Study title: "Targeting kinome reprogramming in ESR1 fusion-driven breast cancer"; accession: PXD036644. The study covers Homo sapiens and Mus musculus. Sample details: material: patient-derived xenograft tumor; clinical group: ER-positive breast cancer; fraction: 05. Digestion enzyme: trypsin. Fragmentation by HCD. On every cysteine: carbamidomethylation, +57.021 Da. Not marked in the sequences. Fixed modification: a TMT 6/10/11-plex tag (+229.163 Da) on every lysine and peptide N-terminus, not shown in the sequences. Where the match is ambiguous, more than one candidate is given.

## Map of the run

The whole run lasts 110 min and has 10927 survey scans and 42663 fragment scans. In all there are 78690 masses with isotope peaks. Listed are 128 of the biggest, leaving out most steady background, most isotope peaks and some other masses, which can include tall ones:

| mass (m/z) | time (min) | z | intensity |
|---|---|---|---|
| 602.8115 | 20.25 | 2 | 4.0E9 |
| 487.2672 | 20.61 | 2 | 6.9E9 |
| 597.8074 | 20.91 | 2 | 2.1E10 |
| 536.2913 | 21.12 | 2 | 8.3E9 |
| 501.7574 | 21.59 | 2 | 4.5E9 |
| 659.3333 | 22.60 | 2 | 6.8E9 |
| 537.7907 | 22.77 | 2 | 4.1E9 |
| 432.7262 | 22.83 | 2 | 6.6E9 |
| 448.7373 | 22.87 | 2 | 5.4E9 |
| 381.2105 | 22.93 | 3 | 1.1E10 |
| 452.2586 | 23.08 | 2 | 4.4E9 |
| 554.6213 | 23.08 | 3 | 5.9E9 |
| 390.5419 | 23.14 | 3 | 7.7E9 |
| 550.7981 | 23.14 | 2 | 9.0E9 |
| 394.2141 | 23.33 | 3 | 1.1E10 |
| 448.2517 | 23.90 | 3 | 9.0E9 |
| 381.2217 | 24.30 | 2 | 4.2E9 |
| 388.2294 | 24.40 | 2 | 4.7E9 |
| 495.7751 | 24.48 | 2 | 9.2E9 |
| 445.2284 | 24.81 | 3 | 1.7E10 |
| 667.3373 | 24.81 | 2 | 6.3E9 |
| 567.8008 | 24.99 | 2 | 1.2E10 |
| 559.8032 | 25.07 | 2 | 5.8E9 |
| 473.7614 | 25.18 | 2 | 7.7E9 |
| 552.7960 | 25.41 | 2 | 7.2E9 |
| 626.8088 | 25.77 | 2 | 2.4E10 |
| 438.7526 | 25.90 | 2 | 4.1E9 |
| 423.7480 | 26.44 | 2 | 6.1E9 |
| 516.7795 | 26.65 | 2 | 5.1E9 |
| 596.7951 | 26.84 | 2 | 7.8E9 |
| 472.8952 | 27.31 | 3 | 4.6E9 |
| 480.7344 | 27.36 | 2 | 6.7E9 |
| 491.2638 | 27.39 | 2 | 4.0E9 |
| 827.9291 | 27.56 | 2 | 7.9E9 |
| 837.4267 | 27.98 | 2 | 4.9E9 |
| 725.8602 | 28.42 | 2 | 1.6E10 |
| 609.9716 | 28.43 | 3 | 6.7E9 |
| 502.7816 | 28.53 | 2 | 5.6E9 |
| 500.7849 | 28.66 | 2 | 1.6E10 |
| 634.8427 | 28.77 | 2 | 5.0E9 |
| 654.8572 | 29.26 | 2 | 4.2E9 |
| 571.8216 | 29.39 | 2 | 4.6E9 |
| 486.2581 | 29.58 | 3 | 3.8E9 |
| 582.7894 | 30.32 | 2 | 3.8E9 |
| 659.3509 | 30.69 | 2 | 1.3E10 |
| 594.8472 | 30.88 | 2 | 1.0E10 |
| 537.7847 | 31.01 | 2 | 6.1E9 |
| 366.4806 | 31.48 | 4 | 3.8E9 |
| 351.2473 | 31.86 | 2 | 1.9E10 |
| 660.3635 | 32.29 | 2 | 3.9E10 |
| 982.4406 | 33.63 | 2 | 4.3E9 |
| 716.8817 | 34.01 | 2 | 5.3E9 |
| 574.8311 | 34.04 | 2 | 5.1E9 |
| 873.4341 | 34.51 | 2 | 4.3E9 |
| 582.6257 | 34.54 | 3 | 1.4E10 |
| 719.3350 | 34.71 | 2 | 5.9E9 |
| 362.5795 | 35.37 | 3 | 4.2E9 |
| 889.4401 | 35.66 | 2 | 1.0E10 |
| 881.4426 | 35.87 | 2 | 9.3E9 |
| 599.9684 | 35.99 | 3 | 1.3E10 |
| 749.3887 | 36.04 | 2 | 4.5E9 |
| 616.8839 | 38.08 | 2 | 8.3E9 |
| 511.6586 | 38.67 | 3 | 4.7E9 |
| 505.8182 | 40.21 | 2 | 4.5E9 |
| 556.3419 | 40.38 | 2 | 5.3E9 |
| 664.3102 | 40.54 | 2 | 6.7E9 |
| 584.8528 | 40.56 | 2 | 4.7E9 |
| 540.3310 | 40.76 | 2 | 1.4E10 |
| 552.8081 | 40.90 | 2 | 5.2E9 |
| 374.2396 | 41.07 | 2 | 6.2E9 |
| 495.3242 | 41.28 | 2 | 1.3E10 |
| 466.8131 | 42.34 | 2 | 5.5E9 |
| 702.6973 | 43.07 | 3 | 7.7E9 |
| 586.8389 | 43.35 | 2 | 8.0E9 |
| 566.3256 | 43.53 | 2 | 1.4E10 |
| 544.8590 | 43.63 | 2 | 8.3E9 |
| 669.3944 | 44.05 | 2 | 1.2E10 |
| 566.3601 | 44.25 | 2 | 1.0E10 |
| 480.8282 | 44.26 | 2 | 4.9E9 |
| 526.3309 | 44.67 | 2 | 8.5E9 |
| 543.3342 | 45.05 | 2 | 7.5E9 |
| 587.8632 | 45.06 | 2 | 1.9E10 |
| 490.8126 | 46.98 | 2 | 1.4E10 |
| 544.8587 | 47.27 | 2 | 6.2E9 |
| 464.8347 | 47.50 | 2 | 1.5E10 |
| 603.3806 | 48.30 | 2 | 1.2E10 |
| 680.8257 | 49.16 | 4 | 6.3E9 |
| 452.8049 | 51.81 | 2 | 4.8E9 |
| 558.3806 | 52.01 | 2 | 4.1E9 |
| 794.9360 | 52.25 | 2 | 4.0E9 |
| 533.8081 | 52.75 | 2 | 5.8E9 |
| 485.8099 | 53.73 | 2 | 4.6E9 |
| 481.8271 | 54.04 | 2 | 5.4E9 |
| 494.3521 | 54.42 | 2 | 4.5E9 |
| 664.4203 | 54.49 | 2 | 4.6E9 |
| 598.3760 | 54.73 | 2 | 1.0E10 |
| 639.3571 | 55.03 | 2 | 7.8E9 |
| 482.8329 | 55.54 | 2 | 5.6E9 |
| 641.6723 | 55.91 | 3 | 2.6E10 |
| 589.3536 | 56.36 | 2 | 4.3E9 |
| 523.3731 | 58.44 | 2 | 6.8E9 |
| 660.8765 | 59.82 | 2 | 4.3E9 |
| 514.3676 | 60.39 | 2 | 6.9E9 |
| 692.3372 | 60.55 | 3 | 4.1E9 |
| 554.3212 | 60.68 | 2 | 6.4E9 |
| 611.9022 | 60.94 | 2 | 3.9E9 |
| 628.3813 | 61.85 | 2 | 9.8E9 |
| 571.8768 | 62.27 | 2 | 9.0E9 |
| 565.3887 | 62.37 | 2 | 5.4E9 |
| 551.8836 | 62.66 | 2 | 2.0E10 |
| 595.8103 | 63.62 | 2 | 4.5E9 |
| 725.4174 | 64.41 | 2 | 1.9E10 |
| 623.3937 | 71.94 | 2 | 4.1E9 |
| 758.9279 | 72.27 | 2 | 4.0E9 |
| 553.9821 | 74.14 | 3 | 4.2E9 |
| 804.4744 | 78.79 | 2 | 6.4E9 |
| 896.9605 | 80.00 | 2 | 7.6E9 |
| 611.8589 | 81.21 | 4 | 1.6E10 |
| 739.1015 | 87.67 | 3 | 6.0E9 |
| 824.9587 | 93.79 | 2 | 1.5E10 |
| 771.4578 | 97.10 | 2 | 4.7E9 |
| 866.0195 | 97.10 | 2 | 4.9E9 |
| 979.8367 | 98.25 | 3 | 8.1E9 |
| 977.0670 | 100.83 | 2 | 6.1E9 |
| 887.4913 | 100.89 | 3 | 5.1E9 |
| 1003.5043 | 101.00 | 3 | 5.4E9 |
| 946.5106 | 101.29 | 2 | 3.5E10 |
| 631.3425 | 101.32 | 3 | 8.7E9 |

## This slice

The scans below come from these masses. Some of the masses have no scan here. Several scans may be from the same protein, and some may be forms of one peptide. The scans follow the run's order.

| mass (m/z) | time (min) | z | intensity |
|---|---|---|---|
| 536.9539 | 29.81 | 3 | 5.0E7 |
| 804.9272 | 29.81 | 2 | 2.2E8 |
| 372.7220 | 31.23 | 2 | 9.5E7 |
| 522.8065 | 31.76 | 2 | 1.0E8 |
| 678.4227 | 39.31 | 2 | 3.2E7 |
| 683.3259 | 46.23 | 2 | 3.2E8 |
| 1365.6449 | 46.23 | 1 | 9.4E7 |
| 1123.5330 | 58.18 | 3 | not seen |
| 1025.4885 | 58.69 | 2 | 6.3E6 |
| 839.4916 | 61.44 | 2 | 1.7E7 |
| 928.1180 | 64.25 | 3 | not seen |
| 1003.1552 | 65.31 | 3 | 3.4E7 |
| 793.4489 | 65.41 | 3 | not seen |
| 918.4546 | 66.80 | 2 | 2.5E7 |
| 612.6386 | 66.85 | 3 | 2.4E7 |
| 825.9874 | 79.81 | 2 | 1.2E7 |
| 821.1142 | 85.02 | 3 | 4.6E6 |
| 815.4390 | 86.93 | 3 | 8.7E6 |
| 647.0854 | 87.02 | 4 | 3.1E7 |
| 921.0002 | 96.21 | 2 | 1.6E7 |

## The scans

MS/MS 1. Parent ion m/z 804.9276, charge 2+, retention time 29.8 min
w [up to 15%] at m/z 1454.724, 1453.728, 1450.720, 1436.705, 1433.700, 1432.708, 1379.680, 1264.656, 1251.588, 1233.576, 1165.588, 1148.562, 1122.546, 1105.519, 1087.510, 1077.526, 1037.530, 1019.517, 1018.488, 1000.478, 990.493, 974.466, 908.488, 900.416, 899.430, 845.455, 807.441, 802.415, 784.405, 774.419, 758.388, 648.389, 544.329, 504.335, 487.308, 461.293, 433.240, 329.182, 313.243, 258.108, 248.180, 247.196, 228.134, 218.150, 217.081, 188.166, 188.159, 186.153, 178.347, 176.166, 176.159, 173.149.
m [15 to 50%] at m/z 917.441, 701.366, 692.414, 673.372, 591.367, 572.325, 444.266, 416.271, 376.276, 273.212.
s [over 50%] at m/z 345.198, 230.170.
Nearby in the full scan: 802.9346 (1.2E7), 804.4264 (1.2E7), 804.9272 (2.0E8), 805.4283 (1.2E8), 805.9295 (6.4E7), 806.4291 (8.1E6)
Interpreted peaks:
376.276 → y1
504.335 → y2
591.367 → y3
692.414 → y4
807.441 → y5
908.488 → y6
1037.530 → y7
1165.588 → y8
1264.656 → y9
345.198 → b1
444.266 → b2
572.325 → b3
701.366 → b4
802.415 → b5
917.441 → b6
1018.488 → b7
1105.519 → b8
1233.576 → b9
487.308 → y2-NH3
1019.517 → y7-H2O
1148.562 → y8-NH3
784.405 → b5-H2O
899.430 → b6-H2O
900.416 → b6-NH3
1000.478 → b7-H2O
1087.510 → b8-H2O
416.271 → a2
544.329 → a3
673.372 → a4
774.419 → a5
990.493 → a7
1077.526 → a8
217.081 → internal TD
228.134 → internal VQ
258.108 → internal QE
230.170 → cleaved tag
Sequence: DVQETDTSQK, 0.99
Source protein: Alpha-1-antitrypsin 1-4 (Serpina1d, Q00897, Mus musculus) (or a close relative)

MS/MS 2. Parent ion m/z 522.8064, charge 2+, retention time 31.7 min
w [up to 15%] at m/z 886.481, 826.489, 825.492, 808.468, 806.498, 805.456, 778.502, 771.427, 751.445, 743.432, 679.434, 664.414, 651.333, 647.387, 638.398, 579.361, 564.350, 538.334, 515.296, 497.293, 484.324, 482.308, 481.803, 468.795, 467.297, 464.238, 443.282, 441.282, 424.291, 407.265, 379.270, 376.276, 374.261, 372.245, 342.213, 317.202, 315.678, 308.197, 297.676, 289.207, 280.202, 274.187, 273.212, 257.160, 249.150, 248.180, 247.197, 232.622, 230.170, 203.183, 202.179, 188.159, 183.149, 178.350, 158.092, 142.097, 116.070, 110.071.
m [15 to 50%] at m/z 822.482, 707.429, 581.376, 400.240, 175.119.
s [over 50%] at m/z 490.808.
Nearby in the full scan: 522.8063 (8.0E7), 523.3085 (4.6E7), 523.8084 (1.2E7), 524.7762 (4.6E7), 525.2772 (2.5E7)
Interpreted peaks:
175.119 → y1
274.187 → y2
484.324 → y4
581.376 → y5
317.202 → b1
464.238 → b2
771.427 → b5
158.092 → y1-NH3
257.160 → y2-NH3
467.297 → y4-NH3
564.350 → y5-NH3
664.414 → y6-CH4SO
400.240 → b2-CH4SO
497.293 → b3-CH4SO
707.429 → b5-CH4SO
806.498 → b6-CH4SO
289.207 → a1
743.432 → a5
490.808 → p-CH4SO++
308.197 → internal PPI
407.265 → internal PPIV
230.170 → cleaved tag
Sequence: SM(+15.99)PPIVR, 0.99
Source protein: Alpha-1-antitrypsin 1-4 (Serpina1d, Q00897, Mus musculus)

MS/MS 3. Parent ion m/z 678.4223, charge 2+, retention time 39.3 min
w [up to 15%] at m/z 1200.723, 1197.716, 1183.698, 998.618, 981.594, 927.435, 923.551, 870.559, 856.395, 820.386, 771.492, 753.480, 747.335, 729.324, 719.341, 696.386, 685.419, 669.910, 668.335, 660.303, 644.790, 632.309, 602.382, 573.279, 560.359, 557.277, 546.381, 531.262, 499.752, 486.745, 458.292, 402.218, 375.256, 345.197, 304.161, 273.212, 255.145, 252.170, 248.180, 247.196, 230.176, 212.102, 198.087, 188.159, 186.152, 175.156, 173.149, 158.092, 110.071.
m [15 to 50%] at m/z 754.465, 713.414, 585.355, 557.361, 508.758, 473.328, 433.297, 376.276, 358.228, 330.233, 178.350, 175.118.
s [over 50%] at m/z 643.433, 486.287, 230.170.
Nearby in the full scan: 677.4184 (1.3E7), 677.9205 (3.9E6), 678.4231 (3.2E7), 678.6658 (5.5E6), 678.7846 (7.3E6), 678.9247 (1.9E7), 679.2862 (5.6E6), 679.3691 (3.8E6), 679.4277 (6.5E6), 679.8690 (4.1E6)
Interpreted peaks:
376.276 → y1
433.297 → y2
546.381 → y3
643.433 → y4
771.492 → y5
870.559 → y6
998.618 → y7
358.228 → b1
486.287 → b2
585.355 → b3
713.414 → b4
923.551 → b6
754.465 → y5-NH3
981.594 → y7-NH3
696.386 → b4-NH3
330.233 → a1
458.292 → a2
557.361 → a3
685.419 → a4
669.910 → p-NH3++
230.170 → cleaved tag
Sequence: QQVQPLGK, 0.99
Source protein: Coiled-coil domain-containing protein 137 (CCDC137, Q6PK04)

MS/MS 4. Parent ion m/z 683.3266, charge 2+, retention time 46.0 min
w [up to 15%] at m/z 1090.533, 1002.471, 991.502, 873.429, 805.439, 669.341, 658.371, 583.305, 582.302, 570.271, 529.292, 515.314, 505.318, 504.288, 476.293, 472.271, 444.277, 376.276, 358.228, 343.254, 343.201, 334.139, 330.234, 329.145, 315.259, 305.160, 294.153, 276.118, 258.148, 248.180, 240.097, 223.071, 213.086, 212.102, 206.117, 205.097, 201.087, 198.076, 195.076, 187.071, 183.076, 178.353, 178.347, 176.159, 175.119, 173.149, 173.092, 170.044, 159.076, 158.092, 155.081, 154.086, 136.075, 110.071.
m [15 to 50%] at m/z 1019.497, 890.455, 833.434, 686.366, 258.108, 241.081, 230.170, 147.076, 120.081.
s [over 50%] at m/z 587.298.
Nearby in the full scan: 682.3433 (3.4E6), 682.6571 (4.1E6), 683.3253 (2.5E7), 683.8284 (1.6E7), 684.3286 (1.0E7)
Interpreted peaks:
147.076 → y1
276.118 → y2
358.228 → b1
472.271 → b2
587.298 → b3
686.366 → b4
833.434 → b5
890.455 → b6
1019.497 → b7
1090.533 → b8
258.108 → y2-H2O
329.145 → y3-H2O
570.271 → b3-NH3
669.341 → b4-NH3
873.429 → b6-NH3
1002.471 → b7-NH3
330.234 → a1
444.277 → a2
658.371 → a4
805.439 → a5
991.502 → a7
159.076 → internal GE-CO
173.092 → internal EA-CO
183.076 → internal EA-H2O
187.071 → internal GE
201.087 → internal EA
205.097 → internal FG
334.139 → internal FGE
120.081 → F immonium
230.170 → cleaved tag
Sequence: QNDVFGEAEQ, 0.99
Source protein: Rab GDP dissociation inhibitor alpha (GDI1, P31150)

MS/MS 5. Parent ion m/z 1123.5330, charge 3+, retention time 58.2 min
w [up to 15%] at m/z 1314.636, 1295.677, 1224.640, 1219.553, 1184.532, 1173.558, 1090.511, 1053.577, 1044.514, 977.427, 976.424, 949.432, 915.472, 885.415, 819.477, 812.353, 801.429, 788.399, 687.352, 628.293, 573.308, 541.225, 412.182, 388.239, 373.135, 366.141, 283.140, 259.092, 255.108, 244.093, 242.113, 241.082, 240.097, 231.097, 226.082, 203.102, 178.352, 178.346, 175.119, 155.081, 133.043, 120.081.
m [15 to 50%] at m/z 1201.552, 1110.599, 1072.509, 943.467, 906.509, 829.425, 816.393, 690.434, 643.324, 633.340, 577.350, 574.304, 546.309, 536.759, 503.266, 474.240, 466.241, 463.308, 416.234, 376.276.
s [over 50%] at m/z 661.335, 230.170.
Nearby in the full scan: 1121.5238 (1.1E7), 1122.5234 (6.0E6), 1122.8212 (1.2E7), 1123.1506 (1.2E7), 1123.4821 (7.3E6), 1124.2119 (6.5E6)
Interpreted peaks:
376.276 → y1
463.308 → y2
577.350 → y3
690.434 → y4
819.477 → y5
906.509 → y6
1053.577 → y7
1110.599 → y8
1224.640 → y9
1295.677 → y10
416.234 → b2
503.266 → b3
574.304 → b4
661.335 → b5
829.425 → b7
943.467 → b8
1072.509 → b9
1201.552 → b10
1314.636 → b11
643.324 → b5-H2O
1184.532 → b10-NH3
388.239 → a2
546.309 → a4
633.340 → a5
801.429 → a7
915.472 → a8
1044.514 → a9
1173.558 → a10
203.102 → internal TE-CO
226.082 → internal NE-H2O
231.097 → internal TE
241.082 → internal EE-H2O
244.093 → internal NE
259.092 → internal EE
283.140 → internal PAN
373.135 → internal NEE
412.182 → internal PANE
541.225 → internal PANEE
120.081 → F immonium
230.170 → cleaved tag
Sequence: GESASPANEEITEEQNGTANGFSEINSK, 0.90
Source protein: Polycomb protein SUZ12 (SUZ12, Q15022)

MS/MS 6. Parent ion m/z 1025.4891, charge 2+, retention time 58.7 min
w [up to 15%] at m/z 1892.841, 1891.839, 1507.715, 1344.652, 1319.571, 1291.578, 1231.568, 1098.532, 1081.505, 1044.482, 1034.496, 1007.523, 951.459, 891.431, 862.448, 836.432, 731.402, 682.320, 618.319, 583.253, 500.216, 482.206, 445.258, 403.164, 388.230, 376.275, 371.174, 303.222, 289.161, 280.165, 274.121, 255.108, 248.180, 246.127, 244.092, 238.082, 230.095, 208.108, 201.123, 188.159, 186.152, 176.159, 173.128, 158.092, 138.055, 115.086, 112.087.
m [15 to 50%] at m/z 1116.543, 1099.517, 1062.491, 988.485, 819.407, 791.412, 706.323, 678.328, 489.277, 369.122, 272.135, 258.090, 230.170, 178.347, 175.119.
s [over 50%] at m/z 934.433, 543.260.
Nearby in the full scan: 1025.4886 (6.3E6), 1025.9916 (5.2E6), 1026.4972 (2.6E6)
Interpreted peaks:
175.119 → y1
289.161 → y2
388.230 → y3
489.277 → y4
618.319 → y5
731.402 → y6
891.431 → y7
988.485 → y8
1116.543 → y9
1231.568 → y10
1344.652 → y11
1507.715 → y12
543.260 → b3
706.323 → b4
819.407 → b5
934.433 → b6
1062.491 → b7
1319.571 → b9
158.092 → y1-NH3
272.135 → y2-NH3
1098.532 → y9-H2O
1099.517 → y9-NH3
1044.482 → b7-H2O
303.222 → a1
678.328 → a4
791.412 → a5
1034.496 → a7
1291.578 → a9
173.128 → internal TV-CO
201.123 → internal TV
230.095 → internal PC-CO
244.092 → internal DQ
246.127 → internal CL-CO
258.090 → internal PC
274.121 → internal CL
371.174 → internal PCL
403.164 → internal CLE
500.216 → internal PCLE
112.087 → R-NH3 immonium
230.170 → cleaved tag
Sequence: TD(-18.01)DYLDQPCLETVNR, 0.40 or TDD(-18.01)YLDQPCLETVNR, 0.40 or T(-18.01)DDYLDQPCLETVNR, 0.10
Positional isomers that this scan does not fully resolve.
Source protein: Rab GDP dissociation inhibitor alpha (GDI1, P31150)

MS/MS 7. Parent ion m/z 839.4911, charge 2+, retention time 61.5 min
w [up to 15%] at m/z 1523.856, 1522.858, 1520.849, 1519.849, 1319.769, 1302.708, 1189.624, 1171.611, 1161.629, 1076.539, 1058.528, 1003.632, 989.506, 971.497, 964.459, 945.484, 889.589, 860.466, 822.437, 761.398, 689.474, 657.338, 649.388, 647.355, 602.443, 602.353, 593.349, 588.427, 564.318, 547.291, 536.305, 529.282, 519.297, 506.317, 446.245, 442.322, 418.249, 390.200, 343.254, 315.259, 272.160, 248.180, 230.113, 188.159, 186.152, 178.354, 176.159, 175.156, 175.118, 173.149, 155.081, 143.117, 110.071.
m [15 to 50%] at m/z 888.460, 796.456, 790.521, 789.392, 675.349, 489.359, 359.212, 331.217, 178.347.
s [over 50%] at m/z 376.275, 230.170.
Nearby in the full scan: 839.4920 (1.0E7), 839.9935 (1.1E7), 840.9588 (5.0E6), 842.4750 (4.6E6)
Interpreted peaks:
376.275 → y1
489.359 → y2
602.443 → y3
689.474 → y4
790.521 → y5
889.589 → y6
1003.632 → y7
1319.769 → y10
359.212 → b1
446.245 → b2
547.291 → b3
675.349 → b4
789.392 → b5
888.460 → b6
989.506 → b7
1076.539 → b8
1189.624 → b9
1302.708 → b10
529.282 → b3-H2O
657.338 → b4-H2O
971.497 → b7-H2O
1058.528 → b8-H2O
1171.611 → b9-H2O
331.217 → a1
418.249 → a2
519.297 → a3
647.355 → a4
761.398 → a5
860.466 → a6
1161.629 → a9
230.113 → internal TQ
230.170 → cleaved tag
Sequence: ESTQNVTSLLK, 0.99
Source protein: Sorting nexin-29 (SNX29, Q8TEQ0)

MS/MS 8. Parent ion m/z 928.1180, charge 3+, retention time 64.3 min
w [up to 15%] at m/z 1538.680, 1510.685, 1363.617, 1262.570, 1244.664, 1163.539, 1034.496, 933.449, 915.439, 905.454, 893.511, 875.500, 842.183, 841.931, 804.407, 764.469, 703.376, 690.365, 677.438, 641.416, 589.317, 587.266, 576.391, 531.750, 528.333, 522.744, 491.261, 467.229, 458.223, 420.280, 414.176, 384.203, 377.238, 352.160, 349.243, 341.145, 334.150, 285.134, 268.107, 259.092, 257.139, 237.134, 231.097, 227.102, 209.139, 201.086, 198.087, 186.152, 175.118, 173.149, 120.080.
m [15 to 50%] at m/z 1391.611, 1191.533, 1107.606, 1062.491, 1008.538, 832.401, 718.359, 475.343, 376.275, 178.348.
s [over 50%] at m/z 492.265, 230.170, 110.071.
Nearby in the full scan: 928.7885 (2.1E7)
Interpreted peaks:
376.275 → y1
475.343 → y2
576.391 → y3
677.438 → y4
764.469 → y5
893.511 → y6
1008.538 → y7
1107.606 → y8
1244.664 → y9
377.238 → b1
492.265 → b2
589.317 → b3
718.359 → b4
832.401 → b5
933.449 → b6
1062.491 → b7
1191.533 → b8
1262.570 → b9
1391.611 → b10
1538.680 → b11
875.500 → y6-H2O
915.439 → b6-H2O
349.243 → a1
690.365 → a4
804.407 → a5
905.454 → a6
1034.496 → a7
1163.539 → a8
1363.617 → a10
1510.685 → a11
201.086 → internal EA
209.139 → internal HV-CO
227.102 → internal PE
231.097 → internal TE
237.134 → internal HV
257.139 → internal FH-CO
259.092 → internal EE
285.134 → internal FH
341.145 → internal PEN
352.160 → internal HVD
384.203 → internal FHV
414.176 → internal EFH
110.071 → H immonium
120.080 → F immonium
230.170 → cleaved tag
Sequence: FDPENTEEAEFHVDESTTVK, 0.99
Source protein: Alpha-1-antitrypsin 1-4 (Serpina1d, Q00897, Mus musculus) (or a close relative)

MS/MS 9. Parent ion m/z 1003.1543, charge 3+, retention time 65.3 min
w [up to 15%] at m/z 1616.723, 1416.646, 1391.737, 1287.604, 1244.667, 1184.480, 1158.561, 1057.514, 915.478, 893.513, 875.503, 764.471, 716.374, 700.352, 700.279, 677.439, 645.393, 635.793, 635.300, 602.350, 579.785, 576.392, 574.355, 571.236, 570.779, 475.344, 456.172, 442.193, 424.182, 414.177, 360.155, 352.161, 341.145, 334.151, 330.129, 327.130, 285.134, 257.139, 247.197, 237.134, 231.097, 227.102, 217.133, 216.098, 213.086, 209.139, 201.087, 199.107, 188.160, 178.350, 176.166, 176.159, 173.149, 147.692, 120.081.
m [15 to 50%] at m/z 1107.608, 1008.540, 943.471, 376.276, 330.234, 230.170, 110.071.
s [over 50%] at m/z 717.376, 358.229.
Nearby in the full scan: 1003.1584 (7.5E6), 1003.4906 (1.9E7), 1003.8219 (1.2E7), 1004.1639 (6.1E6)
Compared with scan 8, this peptide measures about 225.11 Da heavier. The peaks in common include scan 8's y2, y3, y4, y5, y6, y7, y8 and y9. Shifted by that mass: scan 8's b1 to 602.350 (b3 here), b2 to 717.376 (b4 here), b4 to 943.471 (b6 here), b5 to 1057.514 (b7 here), b6 to 1158.561 (b8 here).
Interpreted peaks:
376.276 → y1
475.344 → y2
576.392 → y3
677.439 → y4
764.471 → y5
893.513 → y6
1008.540 → y7
1107.608 → y8
1244.667 → y9
1391.737 → y10
358.229 → b1
602.350 → b3
717.376 → b4
943.471 → b6
1057.514 → b7
1158.561 → b8
1287.604 → b9
1416.646 → b10
1616.723 → b12
875.503 → y6-H2O
700.352 → b4-NH3
330.234 → a1
574.355 → a3
915.478 → a6
199.107 → internal PE-CO
201.087 → internal EA
209.139 → internal HV-CO
213.086 → internal DP
216.098 → internal NT
227.102 → internal PE
231.097 → internal TE
237.134 → internal HV
257.139 → internal FH-CO
285.134 → internal FH
330.129 → internal EEA
341.145 → internal PEN
352.161 → internal HVD
360.155 → internal PFD
414.177 → internal EFH
442.193 → internal PENT
456.172 → internal DPEN
571.236 → internal PENTE
700.279 → internal PENTEE
110.071 → H immonium
120.081 → F immonium
230.170 → cleaved tag
Sequence: QPFDPENTEEAEFHVDESTTVK, 0.99
Source protein: Alpha-1-antitrypsin 1-4 (Serpina1d, Q00897, Mus musculus)

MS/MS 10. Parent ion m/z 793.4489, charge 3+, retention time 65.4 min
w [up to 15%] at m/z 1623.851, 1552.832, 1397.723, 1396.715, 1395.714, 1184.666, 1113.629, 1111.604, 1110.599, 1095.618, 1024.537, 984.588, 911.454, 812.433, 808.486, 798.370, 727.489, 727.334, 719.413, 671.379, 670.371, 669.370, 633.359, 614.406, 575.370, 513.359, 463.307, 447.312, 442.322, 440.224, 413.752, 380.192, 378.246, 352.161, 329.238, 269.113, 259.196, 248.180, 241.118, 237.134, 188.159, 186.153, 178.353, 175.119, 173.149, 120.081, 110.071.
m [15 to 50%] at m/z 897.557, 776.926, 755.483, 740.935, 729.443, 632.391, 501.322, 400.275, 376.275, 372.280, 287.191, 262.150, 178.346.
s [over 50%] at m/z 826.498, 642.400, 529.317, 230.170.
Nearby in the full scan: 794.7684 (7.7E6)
Interpreted peaks:
376.275 → y1
447.312 → y2
575.370 → y3
632.391 → y4
729.443 → y5
826.498 → y6
413.752 → y6++
633.359 → y10++
1623.851 → y14
812.433 → y14++
287.191 → b1
400.275 → b2
529.317 → b3
642.400 → b4
755.483 → b5
897.557 → b7
984.588 → b8
1113.629 → b9
1184.666 → b10
719.413 → b12++
776.926 → b13++
1095.618 → b9-H2O
259.196 → a1
372.280 → a2
501.322 → a3
614.406 → a4
727.489 → a5
380.192 → internal PPGQ
440.224 → internal APRD
230.170 → cleaved tag
Sequence: GLELLAASEAPRDPPGQAK, 0.99
Source protein: Active regulator of SIRT1 (RPS19BP1, Q86WX3)

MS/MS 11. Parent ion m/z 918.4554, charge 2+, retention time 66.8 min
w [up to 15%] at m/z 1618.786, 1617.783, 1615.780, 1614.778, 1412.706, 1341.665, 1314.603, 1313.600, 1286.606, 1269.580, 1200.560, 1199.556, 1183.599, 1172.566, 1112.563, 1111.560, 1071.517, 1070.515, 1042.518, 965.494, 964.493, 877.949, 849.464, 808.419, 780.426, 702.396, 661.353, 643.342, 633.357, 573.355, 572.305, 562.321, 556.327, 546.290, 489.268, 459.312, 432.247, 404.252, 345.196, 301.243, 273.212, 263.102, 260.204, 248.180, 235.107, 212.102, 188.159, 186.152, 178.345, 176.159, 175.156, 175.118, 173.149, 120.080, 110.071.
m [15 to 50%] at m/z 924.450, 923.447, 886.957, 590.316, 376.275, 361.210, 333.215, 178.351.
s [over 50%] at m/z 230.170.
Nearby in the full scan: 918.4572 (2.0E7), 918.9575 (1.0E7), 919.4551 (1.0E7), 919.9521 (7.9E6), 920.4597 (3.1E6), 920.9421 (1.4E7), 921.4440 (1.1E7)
Interpreted peaks:
376.275 → y1
361.210 → b1
432.247 → b2
489.268 → b3
590.316 → b4
661.353 → b5
808.419 → b6
923.447 → b7
1070.515 → b8
1199.556 → b9
1313.600 → b10
459.312 → y2-CH4SO
573.355 → y3-CH4SO
702.396 → y4-CH4SO
849.464 → y5-CH4SO
964.493 → y6-CH4SO
1111.560 → y7-CH4SO
572.305 → b4-H2O
643.342 → b5-H2O
333.215 → a1
404.252 → a2
562.321 → a4
633.357 → a5
780.426 → a6
1042.518 → a8
120.080 → F immonium
230.170 → cleaved tag
924.450 → b7 13C
1071.517 → b8 13C
1112.563 → y7-CH4SO 13C
Sequence: MAGTAFDFENM(+15.99)K, 0.99
Source protein: Rab GDP dissociation inhibitor alpha (GDI1, P31150)

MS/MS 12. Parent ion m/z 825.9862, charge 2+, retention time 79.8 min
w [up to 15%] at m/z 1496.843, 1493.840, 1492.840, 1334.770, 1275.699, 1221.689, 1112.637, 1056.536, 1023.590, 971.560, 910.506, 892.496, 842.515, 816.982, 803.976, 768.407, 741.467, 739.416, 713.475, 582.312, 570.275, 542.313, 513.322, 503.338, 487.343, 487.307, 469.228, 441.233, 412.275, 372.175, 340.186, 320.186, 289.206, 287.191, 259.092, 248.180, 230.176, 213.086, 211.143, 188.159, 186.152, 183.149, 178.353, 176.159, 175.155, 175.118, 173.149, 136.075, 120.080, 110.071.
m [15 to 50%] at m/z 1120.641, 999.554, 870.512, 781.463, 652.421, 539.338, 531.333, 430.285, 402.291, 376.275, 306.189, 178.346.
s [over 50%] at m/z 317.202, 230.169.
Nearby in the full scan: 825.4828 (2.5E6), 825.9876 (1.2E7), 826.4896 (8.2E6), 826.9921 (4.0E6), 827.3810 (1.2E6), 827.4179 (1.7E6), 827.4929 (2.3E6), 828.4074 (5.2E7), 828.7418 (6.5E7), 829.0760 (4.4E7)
Interpreted peaks:
376.275 → y1
539.338 → y2
652.421 → y3
781.463 → y4
910.506 → y5
1023.590 → y6
1120.641 → y7
1221.689 → y8
1334.770 → y9
317.202 → b1
430.285 → b2
531.333 → b3
741.467 → b5
870.512 → b6
999.554 → b7
1112.637 → b8
1275.699 → b9
892.496 → y5-H2O
412.275 → b2-H2O
513.322 → b3-H2O
289.206 → a1
402.291 → a2
503.338 → a3
713.475 → a5
842.515 → a6
971.560 → a7
816.982 → p-H2O++
183.149 → internal PL-CO
211.143 → internal PL
259.092 → internal EE
340.186 → internal PLE
372.175 → internal LEE
441.233 → internal TPLE
469.228 → internal PLEE
582.312 → internal PLEEL
136.075 → Y immonium
230.169 → cleaved tag
Sequence: SITPLEELYK, 0.99
Source protein: Rab GDP dissociation inhibitor alpha (GDI1, P31150)

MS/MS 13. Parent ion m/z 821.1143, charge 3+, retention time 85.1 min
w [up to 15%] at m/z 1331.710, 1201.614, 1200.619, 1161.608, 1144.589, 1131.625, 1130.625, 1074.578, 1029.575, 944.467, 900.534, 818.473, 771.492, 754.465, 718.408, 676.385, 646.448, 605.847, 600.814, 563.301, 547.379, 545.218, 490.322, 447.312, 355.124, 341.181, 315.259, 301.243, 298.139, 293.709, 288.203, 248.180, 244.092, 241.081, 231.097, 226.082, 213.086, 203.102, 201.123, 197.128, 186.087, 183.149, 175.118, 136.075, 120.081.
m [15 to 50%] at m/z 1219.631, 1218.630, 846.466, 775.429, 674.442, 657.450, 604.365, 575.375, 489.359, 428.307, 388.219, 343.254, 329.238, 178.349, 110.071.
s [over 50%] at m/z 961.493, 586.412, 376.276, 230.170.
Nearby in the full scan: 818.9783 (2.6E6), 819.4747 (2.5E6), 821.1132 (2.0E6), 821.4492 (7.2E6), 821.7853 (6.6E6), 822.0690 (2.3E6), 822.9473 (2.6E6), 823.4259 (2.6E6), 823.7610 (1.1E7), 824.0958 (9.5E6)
Interpreted peaks:
376.276 → y1
489.359 → y2
586.412 → y3
293.709 → y3++
657.450 → y4
771.492 → y5
900.534 → y6
1029.575 → y7
1130.625 → y8
343.254 → b1
490.322 → b2
604.365 → b3
718.408 → b4
775.429 → b5
846.466 → b6
961.493 → b7
1074.578 → b8
1161.608 → b9
1218.630 → b10
1331.710 → b11
754.465 → y5-NH3
944.467 → b7-NH3
1144.589 → b9-NH3
1200.619 → b10-H2O
1201.614 → b10-NH3
315.259 → a1
818.473 → a6
186.087 → internal NA
201.123 → internal LS
203.102 → internal TE-CO
213.086 → internal TE-H2O
226.082 → internal EN-H2O
231.097 → internal TE
244.092 → internal EN
120.081 → F immonium
230.170 → cleaved tag
1131.625 → y8 13C
1219.631 → b10 13C
Sequence: IFNNGADLSGITEENAPLK, 0.99
Source protein: Alpha-1-antitrypsin 1-4 (Serpina1d, Q00897, Mus musculus) (or a close relative)

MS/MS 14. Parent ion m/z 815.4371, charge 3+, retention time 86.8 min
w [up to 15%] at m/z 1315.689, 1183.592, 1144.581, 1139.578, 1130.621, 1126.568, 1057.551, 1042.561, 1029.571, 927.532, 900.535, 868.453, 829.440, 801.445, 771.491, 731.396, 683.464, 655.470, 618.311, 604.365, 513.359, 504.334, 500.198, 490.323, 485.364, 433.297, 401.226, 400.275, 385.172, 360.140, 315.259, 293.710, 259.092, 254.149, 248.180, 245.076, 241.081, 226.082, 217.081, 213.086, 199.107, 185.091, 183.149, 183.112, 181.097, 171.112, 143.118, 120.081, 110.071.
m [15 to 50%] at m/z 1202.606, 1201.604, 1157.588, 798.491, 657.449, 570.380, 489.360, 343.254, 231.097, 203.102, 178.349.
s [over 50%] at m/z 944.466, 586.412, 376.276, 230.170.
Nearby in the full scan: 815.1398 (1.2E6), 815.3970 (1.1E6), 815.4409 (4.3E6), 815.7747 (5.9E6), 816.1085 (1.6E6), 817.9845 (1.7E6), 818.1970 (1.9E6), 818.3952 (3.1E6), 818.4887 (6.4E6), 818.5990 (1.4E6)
Relative to scan 13, the neutral mass is about 17.03 Da lighter. The peaks in common include that scan's y2, y3, y3++, y4, y5, y6, y7 and y8. Shifted by that mass: scan 13's b6 to 829.440, b7 to 944.466, b8 to 1057.551, b9 to 1144.581, b10 to 1201.604.
Interpreted peaks:
376.276 → y1
489.360 → y2
586.412 → y3
293.710 → y3++
657.449 → y4
771.491 → y5
900.535 → y6
1029.571 → y7
1130.621 → y8
343.254 → b1
490.323 → b2
604.365 → b3
829.440 → b6
944.466 → b7
1057.551 → b8
1144.581 → b9
1201.604 → b10
1126.568 → b9-H2O
1183.592 → b10-H2O
315.259 → a1
801.445 → a6
143.118 → internal GI-CO
171.112 → internal GI
203.102 → internal TE-CO
213.086 → internal TE-H2O
226.082 → internal N(-17.03)GA
231.097 → internal TE
241.081 → internal EE-H2O
259.092 → internal EE
360.140 → internal TEE
120.081 → F immonium
230.170 → cleaved tag
1202.606 → b10 13C
Sequence: IFNN(-17.03)GADLSGITEENAPLK, 0.70
Source protein: Alpha-1-antitrypsin 1-4 (Serpina1d, Q00897, Mus musculus) (or a close relative), if the peptide is right

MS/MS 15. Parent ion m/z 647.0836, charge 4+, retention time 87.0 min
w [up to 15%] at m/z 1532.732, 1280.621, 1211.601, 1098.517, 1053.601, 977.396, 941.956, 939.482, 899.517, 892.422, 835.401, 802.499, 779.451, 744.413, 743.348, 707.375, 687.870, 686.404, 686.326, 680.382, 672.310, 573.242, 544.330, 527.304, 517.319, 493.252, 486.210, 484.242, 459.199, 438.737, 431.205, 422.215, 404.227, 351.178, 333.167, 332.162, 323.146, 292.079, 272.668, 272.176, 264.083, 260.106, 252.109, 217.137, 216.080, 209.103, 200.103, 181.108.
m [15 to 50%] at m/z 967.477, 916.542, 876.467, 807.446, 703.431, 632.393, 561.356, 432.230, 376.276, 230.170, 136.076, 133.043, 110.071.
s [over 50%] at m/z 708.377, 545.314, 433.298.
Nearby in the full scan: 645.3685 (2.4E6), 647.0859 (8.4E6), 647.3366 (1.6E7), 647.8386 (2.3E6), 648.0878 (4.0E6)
Interpreted peaks:
376.276 → y1
433.298 → y2
561.356 → y3
632.393 → y4
703.431 → y5
802.499 → y6
916.542 → y7
1053.601 → y8
527.304 → y8++
687.870 → y11++
744.413 → y12++
939.482 → y15++
432.230 → b2
545.314 → b3
708.377 → b4
807.446 → b5
967.477 → b6
1098.517 → b7
1211.601 → b8
1532.732 → b11
835.401 → b12++
892.422 → b13++
941.956 → b14++
544.330 → y3-NH3
272.668 → y3-NH3++
686.404 → y5-NH3
899.517 → y7-NH3
1280.621 → b9-H2O
517.319 → a3
680.382 → a4
779.451 → a5
181.108 → internal AH-CO
200.103 → internal AQ
209.103 → internal AH
252.109 → internal HN
260.106 → internal VC
264.083 → internal CM-CO
292.079 → internal CM
323.146 → internal AHN
332.162 → internal MIS
351.178 → internal HNV
422.215 → internal AHNV
459.199 → internal SYAH
486.210 → internal YAHN
110.071 → H immonium
133.043 → C(cam) immonium
136.076 → Y immonium
230.170 → cleaved tag
Sequence: SDIYVCMISYAHNVAAQGK, 0.99
Source protein: Rab GDP dissociation inhibitor alpha (GDI1, P31150)

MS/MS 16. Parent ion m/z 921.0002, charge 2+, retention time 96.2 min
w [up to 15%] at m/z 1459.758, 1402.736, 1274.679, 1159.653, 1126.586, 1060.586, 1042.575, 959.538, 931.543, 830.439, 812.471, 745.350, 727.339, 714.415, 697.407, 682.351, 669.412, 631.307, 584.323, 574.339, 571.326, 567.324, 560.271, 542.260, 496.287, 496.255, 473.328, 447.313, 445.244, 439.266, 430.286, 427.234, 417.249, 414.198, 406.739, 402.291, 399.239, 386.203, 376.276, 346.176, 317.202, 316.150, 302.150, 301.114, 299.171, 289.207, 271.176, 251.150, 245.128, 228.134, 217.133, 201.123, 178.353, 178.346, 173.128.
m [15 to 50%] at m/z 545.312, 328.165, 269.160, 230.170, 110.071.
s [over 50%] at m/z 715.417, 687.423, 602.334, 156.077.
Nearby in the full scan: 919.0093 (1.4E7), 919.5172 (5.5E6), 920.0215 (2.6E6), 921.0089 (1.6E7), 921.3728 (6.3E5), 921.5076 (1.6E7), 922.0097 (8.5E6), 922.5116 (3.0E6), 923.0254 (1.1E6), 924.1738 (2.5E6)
Interpreted peaks:
156.077 → y1
269.160 → y2
439.266 → y4
496.287 → y5
567.324 → y6
682.351 → y7
1126.586 → y11
317.202 → b1
430.286 → b2
545.312 → b3
602.334 → b4
715.417 → b5
812.471 → b6
959.538 → b7
1060.586 → b8
1159.653 → b9
1274.679 → b10
1402.736 → b12
1459.758 → b13
251.150 → y2-H2O
584.323 → b4-H2O
697.407 → b5-H2O
1042.575 → b8-H2O
289.207 → a1
402.291 → a2
574.339 → a4
687.423 → a5
931.543 → a7
173.128 → internal TV-CO
201.123 → internal TV
217.133 → internal PF-CO
228.134 → internal GGL
245.128 → internal PF
299.171 → internal AGGL
301.114 → internal DAGG
316.150 → internal TVD
328.165 → internal PFT-H2O
346.176 → internal PFT
445.244 → internal PFTV
560.271 → internal PFTVD
631.307 → internal PFTVDA
110.071 → H immonium
230.170 → cleaved tag
Sequence: SLDGIPFTVDAGGLIH, 0.99
Source protein: Lipoma-preferred partner (LPP, Q93052)

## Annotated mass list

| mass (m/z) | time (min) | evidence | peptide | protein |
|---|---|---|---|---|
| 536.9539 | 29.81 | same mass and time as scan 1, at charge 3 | DVQETDTSQK | Serpina1d (or a close relative) |
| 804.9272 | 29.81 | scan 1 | DVQETDTSQK | Serpina1d (or a close relative) |
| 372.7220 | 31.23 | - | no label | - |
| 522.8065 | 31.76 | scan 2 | SM(+15.99)PPIVR | Serpina1d |
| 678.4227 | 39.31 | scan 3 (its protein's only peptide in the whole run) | QQVQPLGK | CCDC137 (rests on one peptide) |
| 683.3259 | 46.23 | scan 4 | QNDVFGEAEQ | GDI1 |
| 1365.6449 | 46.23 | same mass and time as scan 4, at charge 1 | QNDVFGEAEQ | GDI1 |
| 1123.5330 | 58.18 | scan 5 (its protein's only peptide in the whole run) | GESASPANEEITEEQNGTANGFSEINSK | SUZ12 (rests on one peptide) |
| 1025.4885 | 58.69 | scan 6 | TD(-18.01)DYLDQPCLETVNR (site uncertain) | GDI1 |
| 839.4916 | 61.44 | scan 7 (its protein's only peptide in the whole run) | ESTQNVTSLLK | SNX29 (rests on one peptide) |
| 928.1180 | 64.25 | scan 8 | FDPENTEEAEFHVDESTTVK | Serpina1d (or a close relative) |
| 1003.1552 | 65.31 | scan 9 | QPFDPENTEEAEFHVDESTTVK | Serpina1d |
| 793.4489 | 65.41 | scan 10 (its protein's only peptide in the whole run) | GLELLAASEAPRDPPGQAK | RPS19BP1 (rests on one peptide) |
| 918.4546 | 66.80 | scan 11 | MAGTAFDFENM(+15.99)K | GDI1 |
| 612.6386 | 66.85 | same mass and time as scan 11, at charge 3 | MAGTAFDFENM(+15.99)K | GDI1 |
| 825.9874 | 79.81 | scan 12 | SITPLEELYK | GDI1 |
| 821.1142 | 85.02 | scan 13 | IFNNGADLSGITEENAPLK | Serpina1d (or a close relative) |
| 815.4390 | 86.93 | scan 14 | IFNN(-17.03)GADLSGITEENAPLK (uncertain) | Serpina1d (or a close relative), if the peptide is right |
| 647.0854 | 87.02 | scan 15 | SDIYVCMISYAHNVAAQGK | GDI1 |
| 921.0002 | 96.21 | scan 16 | SLDGIPFTVDAGGLIH | LPP |

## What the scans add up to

- Scans 1, 2, 8, 9 and 13: 5 peptides of Alpha-1-antitrypsin 1-4 (Serpina1d, Q00897, Mus musculus). These scans cover residues 26-35, 214-235, 329-347 and 378-384 of its 413 residues. 3 of the peptides could also come from a close relative. Scan 14 may belong here too.
- Scans 4, 6, 11, 12 and 15: 5 peptides of Rab GDP dissociation inhibitor alpha (GDI1, P31150). These scans cover residues 45-54, 194-208, 330-348, 424-435 and 438-447 of its 447 residues.